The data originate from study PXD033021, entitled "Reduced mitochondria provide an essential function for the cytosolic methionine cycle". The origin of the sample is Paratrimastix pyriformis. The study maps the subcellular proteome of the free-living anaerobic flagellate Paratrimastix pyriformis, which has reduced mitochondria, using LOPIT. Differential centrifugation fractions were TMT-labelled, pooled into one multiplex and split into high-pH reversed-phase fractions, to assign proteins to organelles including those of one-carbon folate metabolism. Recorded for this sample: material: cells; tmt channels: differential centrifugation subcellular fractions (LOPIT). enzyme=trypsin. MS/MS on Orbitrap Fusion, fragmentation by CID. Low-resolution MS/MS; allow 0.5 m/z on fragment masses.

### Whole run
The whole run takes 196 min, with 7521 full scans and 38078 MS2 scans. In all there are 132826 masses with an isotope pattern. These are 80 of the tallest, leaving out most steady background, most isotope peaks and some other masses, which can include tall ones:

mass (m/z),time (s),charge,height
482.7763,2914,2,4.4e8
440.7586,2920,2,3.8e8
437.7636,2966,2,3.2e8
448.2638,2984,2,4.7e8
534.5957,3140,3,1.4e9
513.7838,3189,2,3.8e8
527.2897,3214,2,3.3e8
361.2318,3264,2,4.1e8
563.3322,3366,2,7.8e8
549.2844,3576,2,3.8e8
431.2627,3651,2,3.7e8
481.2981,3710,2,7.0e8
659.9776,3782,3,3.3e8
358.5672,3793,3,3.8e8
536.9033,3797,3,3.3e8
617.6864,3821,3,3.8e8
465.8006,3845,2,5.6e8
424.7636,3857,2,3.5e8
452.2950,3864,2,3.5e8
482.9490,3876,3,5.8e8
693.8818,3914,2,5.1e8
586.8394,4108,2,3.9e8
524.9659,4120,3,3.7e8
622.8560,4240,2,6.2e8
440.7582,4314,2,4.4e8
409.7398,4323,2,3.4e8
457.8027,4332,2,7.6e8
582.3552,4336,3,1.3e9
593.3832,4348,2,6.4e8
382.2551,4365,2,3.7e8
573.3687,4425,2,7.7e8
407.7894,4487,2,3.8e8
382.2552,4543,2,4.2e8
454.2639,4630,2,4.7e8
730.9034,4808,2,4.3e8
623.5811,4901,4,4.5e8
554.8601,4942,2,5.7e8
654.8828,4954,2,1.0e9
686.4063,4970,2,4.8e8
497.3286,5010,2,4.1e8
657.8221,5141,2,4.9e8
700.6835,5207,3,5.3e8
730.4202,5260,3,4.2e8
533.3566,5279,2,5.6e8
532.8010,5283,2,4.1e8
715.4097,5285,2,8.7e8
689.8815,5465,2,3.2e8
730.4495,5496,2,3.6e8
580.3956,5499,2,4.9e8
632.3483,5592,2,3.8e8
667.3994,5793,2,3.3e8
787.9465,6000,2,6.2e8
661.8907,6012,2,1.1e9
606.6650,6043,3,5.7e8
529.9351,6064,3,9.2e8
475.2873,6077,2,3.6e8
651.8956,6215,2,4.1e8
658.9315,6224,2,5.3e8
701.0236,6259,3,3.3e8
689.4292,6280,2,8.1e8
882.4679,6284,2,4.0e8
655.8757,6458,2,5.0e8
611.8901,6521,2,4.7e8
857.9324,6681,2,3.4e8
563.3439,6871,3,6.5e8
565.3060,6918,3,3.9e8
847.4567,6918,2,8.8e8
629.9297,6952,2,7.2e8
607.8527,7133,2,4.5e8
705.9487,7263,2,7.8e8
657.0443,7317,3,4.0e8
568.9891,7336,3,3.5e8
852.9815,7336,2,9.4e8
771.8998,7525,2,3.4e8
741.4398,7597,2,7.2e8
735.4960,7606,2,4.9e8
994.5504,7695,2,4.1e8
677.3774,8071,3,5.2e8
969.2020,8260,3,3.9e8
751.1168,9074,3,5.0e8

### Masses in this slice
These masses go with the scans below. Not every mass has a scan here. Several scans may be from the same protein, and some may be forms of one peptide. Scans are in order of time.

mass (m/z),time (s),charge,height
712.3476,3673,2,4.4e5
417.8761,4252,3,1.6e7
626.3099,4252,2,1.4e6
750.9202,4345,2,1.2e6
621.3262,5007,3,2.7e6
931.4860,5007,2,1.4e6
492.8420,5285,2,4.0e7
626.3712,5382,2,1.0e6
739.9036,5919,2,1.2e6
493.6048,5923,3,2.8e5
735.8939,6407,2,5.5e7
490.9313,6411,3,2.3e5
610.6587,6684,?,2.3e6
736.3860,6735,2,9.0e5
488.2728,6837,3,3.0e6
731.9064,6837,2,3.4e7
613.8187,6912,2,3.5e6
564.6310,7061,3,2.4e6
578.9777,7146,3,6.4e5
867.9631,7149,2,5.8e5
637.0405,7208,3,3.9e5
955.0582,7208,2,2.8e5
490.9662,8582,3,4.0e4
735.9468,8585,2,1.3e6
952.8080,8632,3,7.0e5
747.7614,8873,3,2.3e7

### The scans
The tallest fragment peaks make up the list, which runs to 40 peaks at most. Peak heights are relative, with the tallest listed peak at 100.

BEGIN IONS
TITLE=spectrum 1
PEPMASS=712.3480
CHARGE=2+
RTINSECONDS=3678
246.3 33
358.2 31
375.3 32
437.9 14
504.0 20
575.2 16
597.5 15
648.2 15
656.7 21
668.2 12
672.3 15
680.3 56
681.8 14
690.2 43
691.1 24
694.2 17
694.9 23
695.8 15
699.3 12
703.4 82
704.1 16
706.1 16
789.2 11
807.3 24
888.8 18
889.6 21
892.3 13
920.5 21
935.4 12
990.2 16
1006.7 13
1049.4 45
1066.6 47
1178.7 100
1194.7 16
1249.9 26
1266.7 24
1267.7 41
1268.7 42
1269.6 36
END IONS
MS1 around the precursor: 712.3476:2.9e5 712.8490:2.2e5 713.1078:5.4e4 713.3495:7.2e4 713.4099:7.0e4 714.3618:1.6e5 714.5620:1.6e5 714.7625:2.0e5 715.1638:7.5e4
Peptide candidates:
#1 [TMT6plex]-QC[Carbamidomethyl]GMTLEEAR (confidence 0.99)
Fragment annotation: y2 +AR at 246.3, y3 +E at 375.3, y9 at 1066.6, b1 +[TMT6plex]-Q at 358.2, b3 +C[Carbamidomethyl]G at 575.2, b4 +M at 706.1, b5 +T at 807.3, b6 +L at 920.5, b7 +E at 1049.4, b8 +E at 1178.7, precursor-18^2 at 703.4

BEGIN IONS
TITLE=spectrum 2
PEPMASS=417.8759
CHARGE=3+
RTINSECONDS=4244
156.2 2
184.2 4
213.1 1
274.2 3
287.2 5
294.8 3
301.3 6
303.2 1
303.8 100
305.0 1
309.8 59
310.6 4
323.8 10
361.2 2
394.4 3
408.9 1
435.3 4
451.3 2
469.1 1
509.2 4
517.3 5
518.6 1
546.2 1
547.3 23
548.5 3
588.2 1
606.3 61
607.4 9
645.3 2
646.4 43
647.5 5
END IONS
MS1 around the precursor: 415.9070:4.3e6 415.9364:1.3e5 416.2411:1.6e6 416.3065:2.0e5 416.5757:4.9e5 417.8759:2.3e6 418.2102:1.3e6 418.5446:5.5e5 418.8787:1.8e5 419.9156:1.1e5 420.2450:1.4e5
Peptide candidates:
#1 [TMT6plex]-MWVPDTHH (confidence 0.99)
Fragment annotation: y1 +H at 156.2, y4 +DTH at 509.2, y5 +P at 606.3, y5^2 at 303.8, b1 +[TMT6plex]-M at 361.2, b2 +W at 547.3, b3 +V at 646.4, b3^2 at 323.8, y5-18^2 at 294.8, y5 isotope at 607.4, b3 isotope at 647.5

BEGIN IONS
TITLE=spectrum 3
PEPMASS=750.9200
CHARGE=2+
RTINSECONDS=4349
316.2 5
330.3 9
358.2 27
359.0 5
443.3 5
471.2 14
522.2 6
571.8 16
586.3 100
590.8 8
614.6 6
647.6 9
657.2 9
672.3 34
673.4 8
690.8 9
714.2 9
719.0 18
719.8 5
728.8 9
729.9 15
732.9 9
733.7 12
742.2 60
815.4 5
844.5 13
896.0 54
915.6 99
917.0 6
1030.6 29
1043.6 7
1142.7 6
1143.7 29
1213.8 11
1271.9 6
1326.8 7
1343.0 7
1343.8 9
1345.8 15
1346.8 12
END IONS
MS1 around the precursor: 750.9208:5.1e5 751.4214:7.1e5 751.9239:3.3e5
Peptide candidates:
#1 [TMT6plex]-QIDAGTNNVALR (confidence 0.99)
Fragment annotation: y8 at 844.5, y9 +A at 915.6, y10 +D at 1030.6, y11 +I at 1143.7, b1 +[TMT6plex]-Q at 358.2, b2 +I at 471.2, b3 +D at 586.3, b4 +A at 657.2, b5 +G at 714.2, b6 +T at 815.4, b8 +NN at 1043.6, b9 +V at 1142.7, b10 +A at 1213.8, b11 +L at 1326.8, a1 at 330.3, a2 at 443.3, precursor-18^2 at 742.2, b1 isotope at 359.0

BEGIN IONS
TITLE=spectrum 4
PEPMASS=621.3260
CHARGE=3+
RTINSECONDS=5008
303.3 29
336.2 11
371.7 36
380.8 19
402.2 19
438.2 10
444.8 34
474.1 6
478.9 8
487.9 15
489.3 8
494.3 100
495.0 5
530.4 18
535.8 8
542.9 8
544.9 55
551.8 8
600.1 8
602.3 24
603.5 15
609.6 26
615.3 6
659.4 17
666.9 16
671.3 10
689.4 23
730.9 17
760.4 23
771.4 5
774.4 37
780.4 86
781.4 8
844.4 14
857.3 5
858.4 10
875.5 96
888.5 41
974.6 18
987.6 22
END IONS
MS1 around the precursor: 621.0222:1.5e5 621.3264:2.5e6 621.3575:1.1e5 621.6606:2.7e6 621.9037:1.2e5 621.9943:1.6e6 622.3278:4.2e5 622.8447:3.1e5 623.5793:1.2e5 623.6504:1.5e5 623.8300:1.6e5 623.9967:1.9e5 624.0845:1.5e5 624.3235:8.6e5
Peptide candidates:
#1 [TMT6plex]-GMALSAQVTDEQVQR (confidence 0.99)
Fragment annotation: y2 +QR at 303.3, y3 +V at 402.2, y4 +Q at 530.4, y5 +E at 659.4, y6 +D at 774.4, y7 +T at 875.5, y7^2 at 438.2, y8 +V at 974.6, y8^2 at 487.9, y9^2 +Q at 551.8, b3 +[TMT6plex]-GMA at 489.3, b5 +LS at 689.4, b6 +A at 760.4, b7 +Q at 888.5, b7^2 at 444.8, b8 +V at 987.6, b8^2 at 494.3, b9^2 +T at 544.9, b11^2 +DE at 666.9, b12^2 +Q at 730.9, b13^2 +V at 780.4, b14^2 +Q at 844.4, y7-17 at 858.4, y8-18^2 at 478.9, y9-18^2 at 542.9, b5-18 at 671.3, b9-18^2 at 535.8, b13-18^2 at 771.4, b4 or b10^2 at 602.3

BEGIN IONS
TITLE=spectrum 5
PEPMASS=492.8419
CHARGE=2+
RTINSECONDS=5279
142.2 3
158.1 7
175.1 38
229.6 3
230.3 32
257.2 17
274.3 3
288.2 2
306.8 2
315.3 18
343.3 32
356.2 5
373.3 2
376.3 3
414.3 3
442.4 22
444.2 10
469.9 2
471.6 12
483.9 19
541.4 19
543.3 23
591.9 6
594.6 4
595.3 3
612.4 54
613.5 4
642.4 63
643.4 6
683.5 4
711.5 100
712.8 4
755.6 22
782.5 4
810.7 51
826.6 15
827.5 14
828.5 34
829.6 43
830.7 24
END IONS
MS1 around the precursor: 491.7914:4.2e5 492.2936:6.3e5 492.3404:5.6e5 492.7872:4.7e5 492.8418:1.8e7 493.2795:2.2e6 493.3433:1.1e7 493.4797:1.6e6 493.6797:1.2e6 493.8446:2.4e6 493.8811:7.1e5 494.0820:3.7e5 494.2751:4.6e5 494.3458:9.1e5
Peptide candidates:
#1 [TMT6plex]-IVVAVVR (confidence 0.99)
Fragment annotation: y1 +R at 175.1, y2 +V at 274.3, y3 +V at 373.3, y4 +A at 444.2, y5 +V at 543.3, y6 +V at 642.4, b1 +[TMT6plex]-I at 343.3, b2 +V at 442.4, b3 +V at 541.4, b4 +A at 612.4, b5 +V at 711.5, b6 +V at 810.7, y1-17 at 158.1, y2-17 at 257.2, y3-17 at 356.2, a1 at 315.3, a2 at 414.3, a5 at 683.5, a6 at 782.5, precursor-18^2 at 483.9, b4 isotope at 613.5, y6 isotope at 643.4

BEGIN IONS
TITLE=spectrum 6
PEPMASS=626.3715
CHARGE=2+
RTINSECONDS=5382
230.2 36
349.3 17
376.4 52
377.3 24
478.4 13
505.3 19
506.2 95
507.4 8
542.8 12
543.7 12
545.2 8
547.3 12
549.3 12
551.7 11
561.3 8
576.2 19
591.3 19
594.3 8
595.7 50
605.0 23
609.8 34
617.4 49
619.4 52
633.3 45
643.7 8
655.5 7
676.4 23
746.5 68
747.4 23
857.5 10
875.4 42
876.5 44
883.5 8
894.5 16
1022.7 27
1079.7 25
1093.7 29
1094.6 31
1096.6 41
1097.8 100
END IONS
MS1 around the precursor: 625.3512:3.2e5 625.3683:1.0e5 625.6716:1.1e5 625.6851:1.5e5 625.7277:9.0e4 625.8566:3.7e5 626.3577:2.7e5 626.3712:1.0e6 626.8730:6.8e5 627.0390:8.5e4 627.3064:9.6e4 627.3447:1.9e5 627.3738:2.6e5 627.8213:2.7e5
Peptide candidates:
#1 [TMT6plex]-FELGAEK[TMT6plex] (confidence 0.99)
Fragment annotation: y1 +K[TMT6plex] at 376.4, y2 +E at 505.3, y3 +A at 576.2, y4 +G at 633.3, y5 +L at 746.5, y6 +E at 875.4, b2 +[TMT6plex]-FE at 506.2, b3 +L at 619.4, b4 +G at 676.4, b5 +A at 747.4, b6 +E at 876.5, y6-18 at 857.5, a1 at 349.3, a2 at 478.4, a3 at 591.3, precursor-18^2 at 617.4

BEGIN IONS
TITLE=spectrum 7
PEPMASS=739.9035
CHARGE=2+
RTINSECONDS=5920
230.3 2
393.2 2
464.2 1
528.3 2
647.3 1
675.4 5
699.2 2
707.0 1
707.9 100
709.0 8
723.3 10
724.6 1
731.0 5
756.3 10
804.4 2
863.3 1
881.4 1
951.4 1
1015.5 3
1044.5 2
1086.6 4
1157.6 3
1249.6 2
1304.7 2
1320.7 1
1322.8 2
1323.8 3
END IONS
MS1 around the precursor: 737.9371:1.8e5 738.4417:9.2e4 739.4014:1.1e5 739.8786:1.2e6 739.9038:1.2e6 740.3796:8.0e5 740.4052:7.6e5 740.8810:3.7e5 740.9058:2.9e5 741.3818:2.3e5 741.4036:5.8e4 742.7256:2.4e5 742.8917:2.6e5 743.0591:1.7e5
Peptide candidates:
#1 [TMT6plex]-GQLFPSLANM[Oxidation]R (confidence 0.85)
Fragment annotation: b3 +[TMT6plex]-GQL at 528.3, b4 +F at 675.4, b9 at 1157.6, b10 +M[Oxidation] at 1304.7, a8 at 1015.5, precursor-18^2 at 731.0

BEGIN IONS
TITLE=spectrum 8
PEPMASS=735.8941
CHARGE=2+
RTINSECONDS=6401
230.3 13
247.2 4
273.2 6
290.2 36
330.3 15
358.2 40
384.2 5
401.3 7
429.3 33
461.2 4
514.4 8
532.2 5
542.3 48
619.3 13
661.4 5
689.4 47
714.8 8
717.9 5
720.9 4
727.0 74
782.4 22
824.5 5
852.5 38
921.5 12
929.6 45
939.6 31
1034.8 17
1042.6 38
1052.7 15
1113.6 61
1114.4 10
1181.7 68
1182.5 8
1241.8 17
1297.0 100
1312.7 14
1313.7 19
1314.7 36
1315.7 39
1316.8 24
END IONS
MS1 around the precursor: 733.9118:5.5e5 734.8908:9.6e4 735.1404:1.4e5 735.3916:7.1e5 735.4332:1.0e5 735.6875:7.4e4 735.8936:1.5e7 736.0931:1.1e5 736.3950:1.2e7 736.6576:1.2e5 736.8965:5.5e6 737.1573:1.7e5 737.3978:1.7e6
Peptide candidates:
#1 [TMT6plex]-QALFYSLEDR (confidence 0.99)
Fragment annotation: y2 +DR at 290.2, y4 +LE at 532.2, y5 +S at 619.3, y6 +Y at 782.4, y7 +F at 929.6, y8 +L at 1042.6, y9 +A at 1113.6, b1 +[TMT6plex]-Q at 358.2, b2 +A at 429.3, b3 +L at 542.3, b4 +F at 689.4, b5 +Y at 852.5, b6 +S at 939.6, b7 +L at 1052.7, b8 +E at 1181.7, y2-17 at 273.2, b6-18 at 921.5, a1 at 330.3, a4 at 661.4, a5 at 824.5, precursor-18^2 at 727.0

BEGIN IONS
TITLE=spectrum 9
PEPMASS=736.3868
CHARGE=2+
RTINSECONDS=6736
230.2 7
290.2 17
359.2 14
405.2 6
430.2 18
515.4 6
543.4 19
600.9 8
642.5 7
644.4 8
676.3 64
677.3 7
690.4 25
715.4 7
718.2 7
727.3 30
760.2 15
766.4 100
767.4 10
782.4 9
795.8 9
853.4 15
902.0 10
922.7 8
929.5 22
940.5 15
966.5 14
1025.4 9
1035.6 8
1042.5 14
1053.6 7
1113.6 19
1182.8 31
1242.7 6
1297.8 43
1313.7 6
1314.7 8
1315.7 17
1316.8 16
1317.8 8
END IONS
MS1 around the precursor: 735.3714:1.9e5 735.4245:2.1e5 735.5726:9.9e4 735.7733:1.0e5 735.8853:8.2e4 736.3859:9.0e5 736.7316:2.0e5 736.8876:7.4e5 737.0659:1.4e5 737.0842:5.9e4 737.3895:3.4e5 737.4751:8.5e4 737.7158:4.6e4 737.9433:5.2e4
Compared with scan 8, this peptide measures about 0.99 Da heavier. Shared peaks include scan 8's y2, y6, y7, y8 and y9.
Peptide candidates:
#1 [TMT6plex]-Q[Deamidated]ALFYSLEDR (confidence 0.99)
Fragment annotation: y2 +DR at 290.2, y6 at 782.4, y7 +F at 929.5, y8 +L at 1042.5, y9 +A at 1113.6, b1 +[TMT6plex]-Q[Deamidated] at 359.2, b2 +A at 430.2, b3 +L at 543.4, b4 +F at 690.4, b5 +Y at 853.4, b6 +S at 940.5, b7 +L at 1053.6, b8 +E at 1182.8, b9 +D at 1297.8, b6-18 at 922.7, b7-18 at 1035.6, a3 at 515.4, precursor-18^2 at 727.3

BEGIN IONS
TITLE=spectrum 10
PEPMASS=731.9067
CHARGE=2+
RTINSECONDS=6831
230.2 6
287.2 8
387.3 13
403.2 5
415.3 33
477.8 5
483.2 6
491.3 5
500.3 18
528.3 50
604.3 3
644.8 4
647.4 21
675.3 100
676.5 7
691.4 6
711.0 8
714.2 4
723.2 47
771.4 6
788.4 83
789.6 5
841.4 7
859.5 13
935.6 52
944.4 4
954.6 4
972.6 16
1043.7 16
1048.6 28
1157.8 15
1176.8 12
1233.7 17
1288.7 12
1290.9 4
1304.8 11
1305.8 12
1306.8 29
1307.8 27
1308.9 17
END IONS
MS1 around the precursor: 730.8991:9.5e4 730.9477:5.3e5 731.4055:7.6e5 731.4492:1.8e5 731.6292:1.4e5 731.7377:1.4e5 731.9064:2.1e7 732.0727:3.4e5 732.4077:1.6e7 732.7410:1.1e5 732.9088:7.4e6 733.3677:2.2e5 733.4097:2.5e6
Against scan 7, the neutral mass is about 15.99 Da lighter. Shared peaks include that scan's b3, b4 and b9. Shifted by that mass: scan 7's b10 to 1288.7.
Peptide candidates:
#1 [TMT6plex]-GQLFPSLANMR (confidence 0.99)
Fragment annotation: y4 at 491.3, y5 +L at 604.3, y6 +S at 691.4, y7 +P at 788.4, y8 +F at 935.6, y9 +L at 1048.6, y10 +Q at 1176.8, b1 +[TMT6plex]-G at 287.2, b2 +Q at 415.3, b3 +L at 528.3, b4 +F at 675.3, b6 +PS at 859.5, b7 +L at 972.6, b8 +A at 1043.7, b9 +N at 1157.8, b10 +M at 1288.7, y3-17 at 403.2, y7-17 at 771.4, b6-18 at 841.4, b7-18 at 954.6, a2 at 387.3, a3 at 500.3, a4 at 647.4, precursor-18^2 at 723.2, b4 isotope at 676.5, y7 isotope at 789.6

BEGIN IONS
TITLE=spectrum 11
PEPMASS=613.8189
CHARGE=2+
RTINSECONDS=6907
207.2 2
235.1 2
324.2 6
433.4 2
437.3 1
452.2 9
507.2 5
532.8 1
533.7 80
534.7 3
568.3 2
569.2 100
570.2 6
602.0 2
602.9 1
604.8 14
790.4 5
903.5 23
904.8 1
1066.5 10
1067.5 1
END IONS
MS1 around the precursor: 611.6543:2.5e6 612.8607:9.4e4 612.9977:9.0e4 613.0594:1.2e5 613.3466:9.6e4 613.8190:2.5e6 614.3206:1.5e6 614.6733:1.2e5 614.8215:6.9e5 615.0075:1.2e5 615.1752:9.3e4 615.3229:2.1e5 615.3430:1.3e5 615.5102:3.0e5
Peptide candidates:
#1 [TMT6plex]-VTDNMLYAA (confidence 0.99)
Fragment annotation: y3 +YAA at 324.2, y4 +L at 437.3, y5 +M at 568.3, b5 at 790.4, b6 +L at 903.5, b7 +Y at 1066.5, precursor-18^2 at 604.8, b7 isotope at 1067.5

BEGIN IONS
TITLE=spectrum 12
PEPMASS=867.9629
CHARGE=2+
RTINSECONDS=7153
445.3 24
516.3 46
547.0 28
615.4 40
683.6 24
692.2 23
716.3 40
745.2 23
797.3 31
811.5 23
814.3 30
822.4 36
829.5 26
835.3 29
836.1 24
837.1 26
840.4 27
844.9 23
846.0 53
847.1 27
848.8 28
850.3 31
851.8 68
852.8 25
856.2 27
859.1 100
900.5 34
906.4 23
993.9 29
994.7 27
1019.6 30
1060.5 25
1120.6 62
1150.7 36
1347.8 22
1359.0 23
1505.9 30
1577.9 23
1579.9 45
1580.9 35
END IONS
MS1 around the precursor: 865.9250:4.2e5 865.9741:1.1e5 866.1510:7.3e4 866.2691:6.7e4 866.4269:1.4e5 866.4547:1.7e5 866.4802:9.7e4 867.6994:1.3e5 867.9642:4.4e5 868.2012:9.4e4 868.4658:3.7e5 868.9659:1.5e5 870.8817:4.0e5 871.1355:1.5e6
Peptide candidates:
#1 [TMT6plex]-GTGAVTLAC[Carbamidomethyl]LMNAAR (confidence 0.99)
Fragment annotation: y7 at 835.3, y8 +A at 906.4, y9 +L at 1019.6, y10 +T at 1120.6, y13 +GAV at 1347.8, b3 +[TMT6plex]-GTG at 445.3, b4 +A at 516.3, b5 +V at 615.4, b7 +TL at 829.5, b8 +A at 900.5, b9 +C[Carbamidomethyl] at 1060.5, b7-18 at 811.5, precursor-18^2 at 859.1

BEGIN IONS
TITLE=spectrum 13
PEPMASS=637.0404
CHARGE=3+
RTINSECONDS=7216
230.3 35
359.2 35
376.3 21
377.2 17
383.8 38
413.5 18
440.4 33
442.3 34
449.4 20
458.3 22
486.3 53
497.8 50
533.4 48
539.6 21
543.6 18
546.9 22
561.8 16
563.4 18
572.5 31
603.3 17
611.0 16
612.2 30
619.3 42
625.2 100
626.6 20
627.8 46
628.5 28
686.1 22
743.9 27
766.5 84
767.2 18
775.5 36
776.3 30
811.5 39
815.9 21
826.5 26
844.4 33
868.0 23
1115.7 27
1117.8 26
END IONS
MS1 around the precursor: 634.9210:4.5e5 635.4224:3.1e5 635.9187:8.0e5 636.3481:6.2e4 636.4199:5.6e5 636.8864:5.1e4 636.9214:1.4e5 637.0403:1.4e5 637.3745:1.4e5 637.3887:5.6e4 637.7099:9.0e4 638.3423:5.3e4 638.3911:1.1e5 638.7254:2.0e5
Peptide candidates:
#1 [TMT6plex]-VLPVQIDAGTNNVALR (confidence 0.99)
Fragment annotation: y3 +ALR at 359.2, y4 +V at 458.3, y8 at 844.4, y13^2 at 686.1, b2 +[TMT6plex]-VL at 442.3, b5 +PVQ at 766.5, b8^2 +IDA at 533.4, b9^2 +G at 561.8, b10^2 +T at 612.2, b13^2 +NNV at 776.3, b14^2 +A at 811.5, b15^2 +L at 868.0, y8-18 at 826.5, y9-18^2 at 449.4, y11-18^2 at 563.4, b10-18^2 at 603.3, b6^2 or y4-18 at 440.4, y11^2 or y5 at 572.5

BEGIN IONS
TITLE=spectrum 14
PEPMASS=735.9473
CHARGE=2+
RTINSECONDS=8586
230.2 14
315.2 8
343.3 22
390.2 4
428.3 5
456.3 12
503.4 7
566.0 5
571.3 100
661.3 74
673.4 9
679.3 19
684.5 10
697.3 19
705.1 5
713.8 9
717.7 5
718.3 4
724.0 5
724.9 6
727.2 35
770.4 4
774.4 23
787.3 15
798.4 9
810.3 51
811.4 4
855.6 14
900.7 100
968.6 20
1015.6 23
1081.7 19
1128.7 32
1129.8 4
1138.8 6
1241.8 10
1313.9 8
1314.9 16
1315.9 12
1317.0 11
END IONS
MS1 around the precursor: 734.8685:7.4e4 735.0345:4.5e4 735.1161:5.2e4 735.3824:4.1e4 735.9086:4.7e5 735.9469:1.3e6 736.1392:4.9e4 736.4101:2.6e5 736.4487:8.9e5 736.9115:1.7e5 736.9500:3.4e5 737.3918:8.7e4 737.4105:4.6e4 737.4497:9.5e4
Peptide candidates:
#1 [TMT6plex]-LLDINGLLGTGR (confidence 0.99)
Fragment annotation: y4 at 390.2, y5 +L at 503.4, y7 +GL at 673.4, y8 +N at 787.3, y9 +I at 900.7, y10 +D at 1015.6, y11 +L at 1128.7, b1 +[TMT6plex]-L at 343.3, b2 +L at 456.3, b3 +D at 571.3, b4 +I at 684.5, b5 +N at 798.4, b6 +G at 855.6, b7 +L at 968.6, b8 +L at 1081.7, b9 +G at 1138.8, a2 at 428.3, precursor-18^2 at 727.2, y11 isotope at 1129.8

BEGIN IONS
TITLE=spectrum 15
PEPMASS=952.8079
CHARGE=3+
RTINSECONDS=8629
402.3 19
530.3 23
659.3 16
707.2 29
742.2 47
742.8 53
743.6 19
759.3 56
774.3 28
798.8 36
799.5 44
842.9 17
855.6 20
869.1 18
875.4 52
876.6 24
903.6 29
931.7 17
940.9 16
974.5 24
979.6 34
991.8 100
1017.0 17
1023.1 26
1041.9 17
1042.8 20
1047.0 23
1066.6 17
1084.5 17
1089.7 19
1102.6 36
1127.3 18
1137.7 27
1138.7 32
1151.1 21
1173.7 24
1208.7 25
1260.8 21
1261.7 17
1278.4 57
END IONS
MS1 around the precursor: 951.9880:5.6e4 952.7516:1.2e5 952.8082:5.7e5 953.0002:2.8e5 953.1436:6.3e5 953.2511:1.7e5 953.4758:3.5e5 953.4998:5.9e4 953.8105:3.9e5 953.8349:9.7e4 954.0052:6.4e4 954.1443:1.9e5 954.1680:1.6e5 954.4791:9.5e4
Against scan 4, this peptide measures about 994.45 Da heavier. Shared peaks include scan 4's y3, y4, y6, y7 and y8. Shifted by that mass, divided by the ion's charge: that scan's b8^2 to 991.8 (b17^2 here).
Peptide candidates:
#1 [TMT6plex]-VTDNMLYAAGM[Oxidation]ALSAQVTDEQVQR (confidence 0.98)
Fragment annotation: y3 +VQR at 402.3, y4 +Q at 530.3, y6 +DE at 774.3, y7 +T at 875.4, y8 +V at 974.5, y9 +Q at 1102.6, y10 +A at 1173.7, y11 +S at 1260.8, b6 at 903.6, b7 +Y at 1066.6, b8 +A at 1137.7, b9 +A at 1208.7, b12^2 +GM[Oxidation]A at 742.8, b13^2 +L at 798.8, b14^2 +S at 842.9, b17^2 +AQV at 991.8, y9-18 at 1084.5, b15-18^2 at 869.1, y5 or b4 at 659.3, y7 isotope at 876.6, y11 isotope at 1261.7

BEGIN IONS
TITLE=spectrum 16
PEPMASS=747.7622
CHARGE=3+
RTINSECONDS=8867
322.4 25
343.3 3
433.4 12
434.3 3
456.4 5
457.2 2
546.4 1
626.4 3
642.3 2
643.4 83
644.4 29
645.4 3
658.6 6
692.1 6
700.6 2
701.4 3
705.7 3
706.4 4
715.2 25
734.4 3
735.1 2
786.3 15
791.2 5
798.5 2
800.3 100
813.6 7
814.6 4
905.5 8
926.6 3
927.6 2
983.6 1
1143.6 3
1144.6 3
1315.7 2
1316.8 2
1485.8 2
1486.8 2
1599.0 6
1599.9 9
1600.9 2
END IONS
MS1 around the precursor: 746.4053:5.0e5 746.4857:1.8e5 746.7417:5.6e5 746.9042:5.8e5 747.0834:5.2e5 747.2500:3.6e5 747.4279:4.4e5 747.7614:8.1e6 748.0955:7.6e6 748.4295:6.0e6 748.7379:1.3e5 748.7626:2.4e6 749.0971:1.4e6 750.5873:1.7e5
Peptide candidates:
#1 [TMT6plex]-ILGLGDQ[Deamidated]GC[Carbamidomethyl]NGIGIPIGK[TMT6plex] (confidence 0.60)
#2 [TMT6plex]-ILGLGDQGC[Carbamidomethyl]N[Deamidated]GIGIPIGK[TMT6plex] (confidence 0.25)
Fragment annotation for the leading candidate: y2 +GK[TMT6plex] at 433.4, y3 +I at 546.4, y4 +P at 643.4, y4^2 at 322.4, y6 +GI at 813.6, y7 +I at 926.6, y8 +G at 983.6, b1 +[TMT6plex]-I at 343.3, b2 +L at 456.4, b6 at 798.5, b9 +Q[Deamidated]GC[Carbamidomethyl] at 1144.6, b11 +NG at 1315.7, b12^2 +I at 715.2, b13 +G at 1485.8, b14 +I at 1599.0, b14^2 at 800.3, b13-18^2 at 734.4, y2 isotope at 434.3, b2 isotope at 457.2, y4 isotope at 644.4, y6 isotope at 814.6, b11 isotope at 1316.8, b13 isotope at 1486.8

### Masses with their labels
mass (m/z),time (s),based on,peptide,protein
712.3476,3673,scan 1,[TMT6plex]-QC[Carbamidomethyl]GMTLEEAR,Malic enzyme (A0ABQ8UD51)
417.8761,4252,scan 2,[TMT6plex]-MWVPDTHH,Malic enzyme (A0ABQ8UD51)
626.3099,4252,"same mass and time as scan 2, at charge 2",[TMT6plex]-MWVPDTHH,Malic enzyme (A0ABQ8UD51)
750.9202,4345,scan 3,[TMT6plex]-QIDAGTNNVALR,Malic enzyme (A0ABQ8UD51)
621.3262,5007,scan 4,[TMT6plex]-GMALSAQVTDEQVQR,Malic enzyme (A0ABQ8UD51)
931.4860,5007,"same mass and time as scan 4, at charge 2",[TMT6plex]-GMALSAQVTDEQVQR,Malic enzyme (A0ABQ8UD51)
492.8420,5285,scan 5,[TMT6plex]-IVVAVVR,Malic enzyme (A0ABQ8UD51)
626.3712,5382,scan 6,[TMT6plex]-FELGAEK[TMT6plex],Ribosomal protein L36A (A0ABQ8UYG6)
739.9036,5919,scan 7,[TMT6plex]-GQLFPSLANM[Oxidation]R,Malic enzyme (A0ABQ8UD51)
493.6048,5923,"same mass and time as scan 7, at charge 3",[TMT6plex]-GQLFPSLANM[Oxidation]R,Malic enzyme (A0ABQ8UD51)
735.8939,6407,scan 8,[TMT6plex]-QALFYSLEDR,Malic enzyme (A0ABQ8UD51)
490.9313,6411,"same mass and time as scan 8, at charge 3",[TMT6plex]-QALFYSLEDR,Malic enzyme (A0ABQ8UD51)
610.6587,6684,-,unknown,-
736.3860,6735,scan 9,[TMT6plex]-Q[Deamidated]ALFYSLEDR,Malic enzyme (A0ABQ8UD51)
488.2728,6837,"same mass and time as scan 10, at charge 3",[TMT6plex]-GQLFPSLANMR,Malic enzyme (A0ABQ8UD51)
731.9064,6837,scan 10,[TMT6plex]-GQLFPSLANMR,Malic enzyme (A0ABQ8UD51)
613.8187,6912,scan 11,[TMT6plex]-VTDNMLYAA,Malic enzyme (A0ABQ8UD51)
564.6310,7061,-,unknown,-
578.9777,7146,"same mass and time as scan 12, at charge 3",[TMT6plex]-GTGAVTLAC[Carbamidomethyl]LMNAAR,Malic enzyme (A0ABQ8UD51)
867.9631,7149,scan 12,[TMT6plex]-GTGAVTLAC[Carbamidomethyl]LMNAAR,Malic enzyme (A0ABQ8UD51)
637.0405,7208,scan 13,[TMT6plex]-VLPVQIDAGTNNVALR,Malic enzyme (A0ABQ8UD51)
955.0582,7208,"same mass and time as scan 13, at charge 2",[TMT6plex]-VLPVQIDAGTNNVALR,Malic enzyme (A0ABQ8UD51)
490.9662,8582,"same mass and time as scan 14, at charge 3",[TMT6plex]-LLDINGLLGTGR,Malic enzyme (A0ABQ8UD51)
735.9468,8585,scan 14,[TMT6plex]-LLDINGLLGTGR,Malic enzyme (A0ABQ8UD51)
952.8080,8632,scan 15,[TMT6plex]-VTDNMLYAAGM[Oxidation]ALSAQVTDEQVQR,Malic enzyme (A0ABQ8UD51)
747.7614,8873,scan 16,[TMT6plex]-ILGLGDQ[Deamidated]GC[Carbamidomethyl]NGIGIPIGK[TMT6plex] (site uncertain),Malic enzyme (A0ABQ8UD51)

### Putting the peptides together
- Scans 1, 2, 3, 4, 5, 7, 8, 9, 10, 11, 12, 13, 14, 15 and 16: 13 peptides of Malic enzyme (PAPYR_8487, A0ABQ8UD51). These scans cover residues 53-62, 88-105, 120-135, 203-217, 252-261, 266-277, 406-440, 446-452 and 480-487 of its 487 residues.